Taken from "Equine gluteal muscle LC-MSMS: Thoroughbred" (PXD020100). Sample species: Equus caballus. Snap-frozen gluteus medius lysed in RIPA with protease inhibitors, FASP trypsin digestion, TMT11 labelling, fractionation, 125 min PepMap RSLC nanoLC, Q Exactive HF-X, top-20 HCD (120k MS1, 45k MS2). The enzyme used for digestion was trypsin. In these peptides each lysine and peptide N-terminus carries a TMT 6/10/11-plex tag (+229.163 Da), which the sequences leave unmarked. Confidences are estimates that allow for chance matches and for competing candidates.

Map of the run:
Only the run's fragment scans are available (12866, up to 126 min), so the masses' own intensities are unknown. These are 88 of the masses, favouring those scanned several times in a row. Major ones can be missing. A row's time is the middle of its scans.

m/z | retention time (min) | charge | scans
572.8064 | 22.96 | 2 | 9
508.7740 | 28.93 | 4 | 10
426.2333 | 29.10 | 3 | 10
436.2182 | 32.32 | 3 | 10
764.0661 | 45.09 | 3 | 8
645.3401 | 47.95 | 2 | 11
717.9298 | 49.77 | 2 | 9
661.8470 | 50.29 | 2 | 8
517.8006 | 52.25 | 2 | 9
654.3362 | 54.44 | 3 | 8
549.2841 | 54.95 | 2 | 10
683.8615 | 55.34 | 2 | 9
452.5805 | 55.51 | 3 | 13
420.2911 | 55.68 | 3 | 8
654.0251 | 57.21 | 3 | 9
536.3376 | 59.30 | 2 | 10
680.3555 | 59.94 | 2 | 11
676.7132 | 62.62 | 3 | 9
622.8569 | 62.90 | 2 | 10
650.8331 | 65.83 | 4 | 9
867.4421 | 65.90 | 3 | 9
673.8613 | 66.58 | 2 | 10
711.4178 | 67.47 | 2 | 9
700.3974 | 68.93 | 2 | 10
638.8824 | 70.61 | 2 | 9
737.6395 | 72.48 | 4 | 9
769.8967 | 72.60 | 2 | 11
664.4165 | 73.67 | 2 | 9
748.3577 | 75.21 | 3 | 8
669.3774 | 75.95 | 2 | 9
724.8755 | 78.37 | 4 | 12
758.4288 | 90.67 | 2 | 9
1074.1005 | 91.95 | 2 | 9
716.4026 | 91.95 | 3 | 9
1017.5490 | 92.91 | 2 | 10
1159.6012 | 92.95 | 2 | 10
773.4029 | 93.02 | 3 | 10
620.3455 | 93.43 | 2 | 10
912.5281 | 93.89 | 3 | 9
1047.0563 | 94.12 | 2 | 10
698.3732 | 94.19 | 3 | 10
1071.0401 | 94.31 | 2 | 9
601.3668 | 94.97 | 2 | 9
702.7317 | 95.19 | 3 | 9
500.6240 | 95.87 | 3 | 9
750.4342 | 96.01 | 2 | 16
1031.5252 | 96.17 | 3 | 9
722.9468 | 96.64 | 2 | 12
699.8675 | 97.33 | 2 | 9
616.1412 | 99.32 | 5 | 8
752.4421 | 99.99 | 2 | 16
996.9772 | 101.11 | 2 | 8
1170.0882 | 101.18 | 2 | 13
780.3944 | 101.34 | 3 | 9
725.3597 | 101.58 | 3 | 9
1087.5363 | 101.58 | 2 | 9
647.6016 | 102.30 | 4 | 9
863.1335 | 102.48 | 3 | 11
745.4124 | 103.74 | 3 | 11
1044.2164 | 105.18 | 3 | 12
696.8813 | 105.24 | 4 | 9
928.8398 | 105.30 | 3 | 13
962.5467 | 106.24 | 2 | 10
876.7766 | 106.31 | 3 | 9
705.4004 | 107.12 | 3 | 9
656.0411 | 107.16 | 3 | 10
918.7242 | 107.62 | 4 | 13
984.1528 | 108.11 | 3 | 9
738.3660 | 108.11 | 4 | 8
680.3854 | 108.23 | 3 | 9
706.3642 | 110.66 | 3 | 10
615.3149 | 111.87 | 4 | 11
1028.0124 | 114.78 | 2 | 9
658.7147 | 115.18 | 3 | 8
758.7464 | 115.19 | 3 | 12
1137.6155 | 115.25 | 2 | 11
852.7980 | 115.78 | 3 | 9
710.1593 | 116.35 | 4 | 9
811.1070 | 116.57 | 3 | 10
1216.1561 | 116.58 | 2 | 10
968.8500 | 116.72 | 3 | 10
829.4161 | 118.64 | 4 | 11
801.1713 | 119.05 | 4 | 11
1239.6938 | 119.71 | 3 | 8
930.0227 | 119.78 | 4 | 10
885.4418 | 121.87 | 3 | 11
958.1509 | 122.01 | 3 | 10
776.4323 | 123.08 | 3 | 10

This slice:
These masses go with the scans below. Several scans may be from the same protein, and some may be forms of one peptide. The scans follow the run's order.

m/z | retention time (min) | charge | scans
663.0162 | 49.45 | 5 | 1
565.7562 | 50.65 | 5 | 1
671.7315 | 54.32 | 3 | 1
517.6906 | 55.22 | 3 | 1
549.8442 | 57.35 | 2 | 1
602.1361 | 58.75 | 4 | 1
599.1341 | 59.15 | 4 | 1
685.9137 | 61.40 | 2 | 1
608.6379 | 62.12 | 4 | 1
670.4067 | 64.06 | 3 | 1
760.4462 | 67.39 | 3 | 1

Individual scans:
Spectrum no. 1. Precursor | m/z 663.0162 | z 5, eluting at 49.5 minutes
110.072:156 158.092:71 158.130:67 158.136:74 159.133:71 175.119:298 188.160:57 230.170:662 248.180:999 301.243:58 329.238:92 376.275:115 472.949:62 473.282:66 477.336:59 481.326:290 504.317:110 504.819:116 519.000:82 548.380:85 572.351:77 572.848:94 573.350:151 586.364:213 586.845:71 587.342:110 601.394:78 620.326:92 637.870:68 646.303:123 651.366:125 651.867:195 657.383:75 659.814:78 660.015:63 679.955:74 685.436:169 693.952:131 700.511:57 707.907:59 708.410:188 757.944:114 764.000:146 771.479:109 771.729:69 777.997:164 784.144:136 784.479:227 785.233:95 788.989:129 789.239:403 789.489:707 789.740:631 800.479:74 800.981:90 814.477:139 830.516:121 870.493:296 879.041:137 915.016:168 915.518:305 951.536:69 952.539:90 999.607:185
Best hit: LKPRPPAPAPAPPKEDVKEK, probability 0.90
Peak identities: 230.170 [intact tag], 376.275 [y1], 477.336 [b4++], 481.326 [y4++], 519.000 [b11+++], 586.364 [y9+++], 601.394 [b7-NH3++], 685.436 [b9-NH3++], 693.952 [b9++], 700.511 [b2], 777.997 [b11++], 784.144 [b16+++], 784.479 [b16+++ isotope], 830.516 [y8++], 879.041 [y9++]

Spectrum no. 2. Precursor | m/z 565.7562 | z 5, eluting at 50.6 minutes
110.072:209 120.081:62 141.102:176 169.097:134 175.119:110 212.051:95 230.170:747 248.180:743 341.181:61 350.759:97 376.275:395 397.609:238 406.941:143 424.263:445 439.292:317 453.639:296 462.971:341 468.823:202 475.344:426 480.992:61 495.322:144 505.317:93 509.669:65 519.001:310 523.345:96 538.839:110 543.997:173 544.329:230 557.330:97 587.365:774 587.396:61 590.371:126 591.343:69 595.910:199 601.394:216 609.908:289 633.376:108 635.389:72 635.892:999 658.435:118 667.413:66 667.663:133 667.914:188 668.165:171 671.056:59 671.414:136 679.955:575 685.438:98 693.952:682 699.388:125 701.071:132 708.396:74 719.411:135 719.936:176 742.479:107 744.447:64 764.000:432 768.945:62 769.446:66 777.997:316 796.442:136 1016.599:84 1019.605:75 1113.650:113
Compared with scan 1, the neutral mass is about 486.30 Da lighter. Shared peaks include scan 1's b9++, b11++, b11+++ and y1. Moved by the same mass, divided by the ion's charge: scan 1's y8++ to 587.365 (y6++ here), y9++ to 635.892 (y7++ here), y9+++ to 424.263 (y7+++ here).
Best hit: LKPRPPAPAPAPPKEDVK, probability 0.99
Peak identities: 141.102 [internal-PA-CO], 169.097 [internal-PA], 230.170 [intact tag], 350.759 [b2++], 376.275 [y1], 406.941 [b7+++], 424.263 [y7+++], 439.292 [b8+++], 462.971 [b9+++], 468.823 [b4-NH3++], 475.344 [y2], 495.322 [b10+++], 519.001 [b11+++], 538.839 [y5++], 587.365 [y6++], 590.371 [y3], 601.394 [b7-NH3++], 609.908 [b7++], 635.892 [y7++], 658.435 [b8++], 671.414 [y8++], 685.438 [b9-NH3++], 693.952 [b9++], 699.388 [internal-PKED], 719.411 [y4], 719.936 [y9++], 742.479 [b10++], 777.997 [b11++], 796.442 [internal-PPKED]

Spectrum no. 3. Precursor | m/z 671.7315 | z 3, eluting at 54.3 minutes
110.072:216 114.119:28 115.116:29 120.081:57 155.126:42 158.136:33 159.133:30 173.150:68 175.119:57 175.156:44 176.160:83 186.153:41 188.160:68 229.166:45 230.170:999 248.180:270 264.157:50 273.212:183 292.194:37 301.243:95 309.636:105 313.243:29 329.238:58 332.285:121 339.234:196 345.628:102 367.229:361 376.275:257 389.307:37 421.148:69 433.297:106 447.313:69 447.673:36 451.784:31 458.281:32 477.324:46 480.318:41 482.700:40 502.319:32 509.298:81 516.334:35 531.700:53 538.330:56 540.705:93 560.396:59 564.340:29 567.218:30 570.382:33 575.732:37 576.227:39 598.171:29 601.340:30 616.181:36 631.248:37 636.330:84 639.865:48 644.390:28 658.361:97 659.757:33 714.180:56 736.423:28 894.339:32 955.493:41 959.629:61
Best hit: VEAEPAEVPEKK, probability 0.90
Peak identities: 230.170 [intact tag], 301.243 [a1], 329.238 [b1], 376.275 [y1], 458.281 [b2], 480.318 [y4++], 658.361 [b4], 955.493 [b7], 959.629 [y4]

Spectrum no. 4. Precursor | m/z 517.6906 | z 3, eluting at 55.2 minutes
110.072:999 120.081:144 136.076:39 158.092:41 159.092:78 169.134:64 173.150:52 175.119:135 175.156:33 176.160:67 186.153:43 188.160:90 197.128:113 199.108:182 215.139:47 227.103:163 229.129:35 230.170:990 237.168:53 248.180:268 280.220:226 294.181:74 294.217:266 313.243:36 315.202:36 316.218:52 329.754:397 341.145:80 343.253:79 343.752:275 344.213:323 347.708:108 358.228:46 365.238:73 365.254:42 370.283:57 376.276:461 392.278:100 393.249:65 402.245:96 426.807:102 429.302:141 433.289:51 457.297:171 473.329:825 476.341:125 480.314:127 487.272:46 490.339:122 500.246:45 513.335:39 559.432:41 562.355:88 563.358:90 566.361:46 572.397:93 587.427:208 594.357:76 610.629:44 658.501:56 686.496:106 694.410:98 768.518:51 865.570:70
Best hit: KVPPVVPK, probability 0.90 or KVPVPVPK, probability 0.05
Different peptides fit this precursor.
Peak identities under the best match: 230.170 [intact tag], 237.168 [y2++], 294.181 [internal-VPP], 294.217 [b1++], 343.752 [b2++], 376.276 [y1], 392.278 [b3++], 393.249 [internal-VPPV], 433.289 [y6++], 473.329 [y2], 490.339 [b5++], 559.432 [a1], 572.397 [y3], 587.427 [b1], 658.501 [a2], 686.496 [b2], 768.518 [y5], 865.570 [y6]

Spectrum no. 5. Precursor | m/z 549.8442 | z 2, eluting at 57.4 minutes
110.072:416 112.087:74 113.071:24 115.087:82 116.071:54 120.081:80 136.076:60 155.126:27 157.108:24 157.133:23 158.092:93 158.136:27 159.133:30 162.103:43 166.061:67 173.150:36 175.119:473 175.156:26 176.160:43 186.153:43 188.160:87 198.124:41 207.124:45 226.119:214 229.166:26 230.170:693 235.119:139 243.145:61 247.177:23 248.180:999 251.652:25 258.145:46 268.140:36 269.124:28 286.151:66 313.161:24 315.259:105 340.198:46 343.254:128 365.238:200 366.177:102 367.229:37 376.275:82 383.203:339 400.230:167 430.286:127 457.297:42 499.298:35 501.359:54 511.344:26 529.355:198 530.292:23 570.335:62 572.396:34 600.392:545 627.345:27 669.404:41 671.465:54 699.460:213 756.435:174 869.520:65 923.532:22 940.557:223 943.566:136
Best hit: LSVAVPQR, probability 0.99
Peak identities: 112.087 [immonium R-NH3], 157.108 [y1-H2O], 158.092 [y1-NH3], 175.119 [y1], 230.170 [intact tag], 258.145 [internal-SVA], 286.151 [y2-NH3], 315.259 [a1], 343.254 [b1], 383.203 [y3-NH3], 400.230 [y3], 430.286 [b2], 499.298 [y4], 501.359 [a3], 511.344 [b3-H2O], 529.355 [b3], 570.335 [y5], 572.396 [a4], 600.392 [b4], 669.404 [y6], 671.465 [a5], 699.460 [b5], 756.435 [y7]

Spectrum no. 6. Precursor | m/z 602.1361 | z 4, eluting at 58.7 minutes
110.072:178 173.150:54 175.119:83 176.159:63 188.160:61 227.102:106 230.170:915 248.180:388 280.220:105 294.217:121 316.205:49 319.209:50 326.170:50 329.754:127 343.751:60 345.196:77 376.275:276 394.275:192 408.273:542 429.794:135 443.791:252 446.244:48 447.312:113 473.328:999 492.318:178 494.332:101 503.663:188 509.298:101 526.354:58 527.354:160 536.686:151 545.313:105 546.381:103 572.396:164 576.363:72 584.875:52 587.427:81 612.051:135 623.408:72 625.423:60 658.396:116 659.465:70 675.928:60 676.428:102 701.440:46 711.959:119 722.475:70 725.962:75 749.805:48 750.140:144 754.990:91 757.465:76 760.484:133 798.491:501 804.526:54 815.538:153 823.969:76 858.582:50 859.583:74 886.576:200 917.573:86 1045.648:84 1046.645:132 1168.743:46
Best hit: KVEAPPAKVPEVPK, probability 0.99
Peak identities: 227.102 [internal-PE], 230.170 [intact tag], 294.217 [b1++], 326.170 [internal-VPE], 343.751 [b2++], 376.275 [y1], 408.273 [b3++], 443.791 [b4++], 473.328 [y2], 492.318 [b5++], 503.663 [b8+++], 526.354 [internal-PAK], 536.686 [b9+++], 572.396 [y3], 576.363 [b7++], 587.427 [b1], 612.051 [b11+++], 623.408 [internal-PPAK], 625.423 [internal-PAKV], 701.440 [y4], 711.959 [y9++], 722.475 [internal-PPAKV], 754.990 [b8++], 760.484 [y10++], 798.491 [y5], 804.526 [b9++], 815.538 [b3], 858.582 [a4], 886.576 [b4], 917.573 [b11++]
Likely co-fragmented peptide: DTVIVAK (2+, m/z 602.39): 446.244 [b2], 447.312 [y2], 545.313 [b3], 546.381 [y3], 658.396 [b4], 659.465 [y4], 757.465 [b5], 859.583 [y6]

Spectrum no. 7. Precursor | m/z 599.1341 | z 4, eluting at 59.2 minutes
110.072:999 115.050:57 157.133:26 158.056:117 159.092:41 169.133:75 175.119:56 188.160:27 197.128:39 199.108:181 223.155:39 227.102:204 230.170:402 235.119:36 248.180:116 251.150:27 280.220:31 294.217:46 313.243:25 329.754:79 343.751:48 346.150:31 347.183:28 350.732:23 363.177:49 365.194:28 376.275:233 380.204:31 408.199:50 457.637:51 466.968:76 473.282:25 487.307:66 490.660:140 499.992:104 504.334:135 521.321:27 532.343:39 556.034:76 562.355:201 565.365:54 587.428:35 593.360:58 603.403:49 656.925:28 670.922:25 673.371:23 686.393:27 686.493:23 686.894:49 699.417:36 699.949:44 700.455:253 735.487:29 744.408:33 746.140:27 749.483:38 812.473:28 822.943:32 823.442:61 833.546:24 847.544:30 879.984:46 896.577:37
Best hit: KVPEEKVPVPVQK, probability 0.99
Peak identities: 230.170 [intact tag], 294.217 [b1++], 343.751 [b2++], 350.732 [y4++], 376.275 [y1], 466.968 [b6+++], 487.307 [y2-NH3], 499.992 [b7+++], 504.334 [y2], 521.321 [b5++], 532.343 [b8+++], 565.365 [b9+++], 587.428 [b1], 603.403 [y3], 686.493 [b2], 699.949 [b6++], 700.455 [y4], 749.483 [b7++], 812.473 [internal-PEEKV], 847.544 [b9++], 896.577 [y6]

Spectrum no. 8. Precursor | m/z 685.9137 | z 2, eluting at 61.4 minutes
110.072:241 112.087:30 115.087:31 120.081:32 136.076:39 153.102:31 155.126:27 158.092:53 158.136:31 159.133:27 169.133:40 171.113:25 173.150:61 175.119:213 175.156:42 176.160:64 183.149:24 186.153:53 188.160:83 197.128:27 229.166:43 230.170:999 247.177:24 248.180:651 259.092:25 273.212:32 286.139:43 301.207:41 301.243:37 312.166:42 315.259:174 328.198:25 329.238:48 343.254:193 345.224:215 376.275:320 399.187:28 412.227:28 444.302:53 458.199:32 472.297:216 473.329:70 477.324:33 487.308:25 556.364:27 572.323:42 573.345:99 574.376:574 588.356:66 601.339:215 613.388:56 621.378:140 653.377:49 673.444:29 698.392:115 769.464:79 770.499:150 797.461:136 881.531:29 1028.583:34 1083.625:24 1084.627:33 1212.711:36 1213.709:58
Best hit: IEEPVPTK, probability 0.99
Peak identities: 230.170 [intact tag], 315.259 [a1], 343.254 [b1], 376.275 [y1], 444.302 [a2], 472.297 [b2], 477.324 [y2], 556.364 [y3-H2O], 573.345 [a3], 574.376 [y3], 601.339 [b3], 673.444 [y4], 698.392 [b4], 769.464 [a5], 770.499 [y5], 797.461 [b5], 881.531 [y6-H2O], 1028.583 [y7]

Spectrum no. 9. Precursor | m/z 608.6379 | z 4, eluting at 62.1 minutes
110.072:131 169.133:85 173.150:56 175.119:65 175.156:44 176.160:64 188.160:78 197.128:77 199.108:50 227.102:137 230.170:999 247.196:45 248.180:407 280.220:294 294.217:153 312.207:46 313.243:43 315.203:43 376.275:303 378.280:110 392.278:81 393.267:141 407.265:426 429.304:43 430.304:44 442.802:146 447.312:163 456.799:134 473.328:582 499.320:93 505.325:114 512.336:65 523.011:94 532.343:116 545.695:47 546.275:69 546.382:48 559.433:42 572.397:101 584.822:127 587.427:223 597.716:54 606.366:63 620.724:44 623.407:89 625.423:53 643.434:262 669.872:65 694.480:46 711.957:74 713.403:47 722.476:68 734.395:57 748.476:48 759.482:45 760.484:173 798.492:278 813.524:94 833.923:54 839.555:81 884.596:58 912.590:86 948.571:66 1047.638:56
Best hit: KPEVPPAKVPEVPK, probability 0.99
Peak identities: 230.170 [intact tag], 294.217 [b1++], 376.275 [y1], 407.265 [b3++], 456.799 [b4++], 473.328 [y2], 505.325 [b5++], 512.336 [b8+++], 559.433 [a1], 572.397 [y3], 587.427 [b1], 620.724 [b11+++], 623.407 [internal-PPAK], 625.423 [internal-PAKV], 711.957 [y9++], 722.476 [internal-PPAKV], 759.482 [b8-NH3++], 760.484 [y10++], 798.492 [y5], 813.524 [b3], 884.596 [a4], 912.590 [b4]

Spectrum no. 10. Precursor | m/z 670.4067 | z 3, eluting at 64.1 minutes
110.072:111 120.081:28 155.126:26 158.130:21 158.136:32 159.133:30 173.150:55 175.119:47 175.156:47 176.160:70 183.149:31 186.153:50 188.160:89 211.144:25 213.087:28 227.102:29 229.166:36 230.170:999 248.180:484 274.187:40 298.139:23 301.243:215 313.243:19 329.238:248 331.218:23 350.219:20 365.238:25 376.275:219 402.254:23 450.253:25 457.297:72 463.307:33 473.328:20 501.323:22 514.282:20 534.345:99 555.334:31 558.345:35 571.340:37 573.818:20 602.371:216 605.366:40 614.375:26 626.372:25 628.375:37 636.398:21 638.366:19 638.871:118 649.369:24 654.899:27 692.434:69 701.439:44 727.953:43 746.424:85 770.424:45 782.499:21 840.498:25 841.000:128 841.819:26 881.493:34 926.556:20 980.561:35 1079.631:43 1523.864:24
Best hit: VPEAPKEVVPEK, probability 0.99
Peak identities: 230.170 [intact tag], 298.139 [internal-PEA], 301.243 [a1], 329.238 [b1], 376.275 [y1], 555.334 [b3], 602.371 [y3], 605.366 [b7++], 626.372 [b4], 654.899 [b8++], 692.434 [y8++], 701.439 [y4], 727.953 [y9++], 782.499 [y5-H2O], 841.000 [y11++], 881.493 [internal-PEAPKE]

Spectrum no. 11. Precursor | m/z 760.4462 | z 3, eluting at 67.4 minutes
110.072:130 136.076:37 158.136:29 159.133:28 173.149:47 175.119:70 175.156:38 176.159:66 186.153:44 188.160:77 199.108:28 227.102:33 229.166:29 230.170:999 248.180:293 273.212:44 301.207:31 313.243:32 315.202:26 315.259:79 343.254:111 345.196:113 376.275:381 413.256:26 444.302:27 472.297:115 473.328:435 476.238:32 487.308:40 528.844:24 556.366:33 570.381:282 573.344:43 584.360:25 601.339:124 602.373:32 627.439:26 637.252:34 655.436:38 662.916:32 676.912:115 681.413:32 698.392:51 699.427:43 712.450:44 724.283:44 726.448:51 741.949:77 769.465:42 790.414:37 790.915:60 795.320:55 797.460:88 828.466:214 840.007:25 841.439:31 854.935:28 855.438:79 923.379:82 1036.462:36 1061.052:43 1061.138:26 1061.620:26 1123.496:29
Relative to scan 8, the neutral mass is about 908.50 Da heavier. The peaks in common include scan 8's b1, b2, b3, b4, b5 and y1.
Best hit: IEEPVPTKVPEEPK, probability 0.99
Peak identities: 230.170 [intact tag], 315.259 [a1], 343.254 [b1], 376.275 [y1], 444.302 [a2], 472.297 [b2], 473.328 [y2], 556.366 [internal-PTK], 573.344 [a3], 584.360 [y3-H2O], 601.339 [b3], 602.373 [y3], 655.436 [internal-VPTK], 676.912 [b8++], 698.392 [b4], 726.448 [b9++], 741.949 [y9++], 769.465 [a5], 797.460 [b5], 828.466 [y5], 840.007 [y11++]

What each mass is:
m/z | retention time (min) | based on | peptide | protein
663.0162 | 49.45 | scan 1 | LKPRPPAPAPAPPKEDVKEK | TTN
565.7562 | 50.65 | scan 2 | LKPRPPAPAPAPPKEDVK | TTN
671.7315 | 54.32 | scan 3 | VEAEPAEVPEKK | TTN
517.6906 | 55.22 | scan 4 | KVPPVVPK | TTN
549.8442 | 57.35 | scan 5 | LSVAVPQR | TTN
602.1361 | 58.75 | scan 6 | KVEAPPAKVPEVPK | TTN
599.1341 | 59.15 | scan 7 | KVPEEKVPVPVQK | TTN
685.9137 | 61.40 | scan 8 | IEEPVPTK | TTN
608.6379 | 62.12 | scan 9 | KPEVPPAKVPEVPK | TTN
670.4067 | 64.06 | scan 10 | VPEAPKEVVPEK | TTN
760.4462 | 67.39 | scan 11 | IEEPVPTKVPEEPK | TTN

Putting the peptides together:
- Scans 1, 2, 3, 4, 5, 6, 7, 8, 9, 10 and 11: 11 peptides of Titin (TTN, A0A5F5PKC5). These scans cover residues 9328-9335, 9397-9408, 9475-9488, 9846-9859, 10192-10204, 10421-10434, 10698-10709, 11494-11501 and 11766-11785 of its 34359 residues.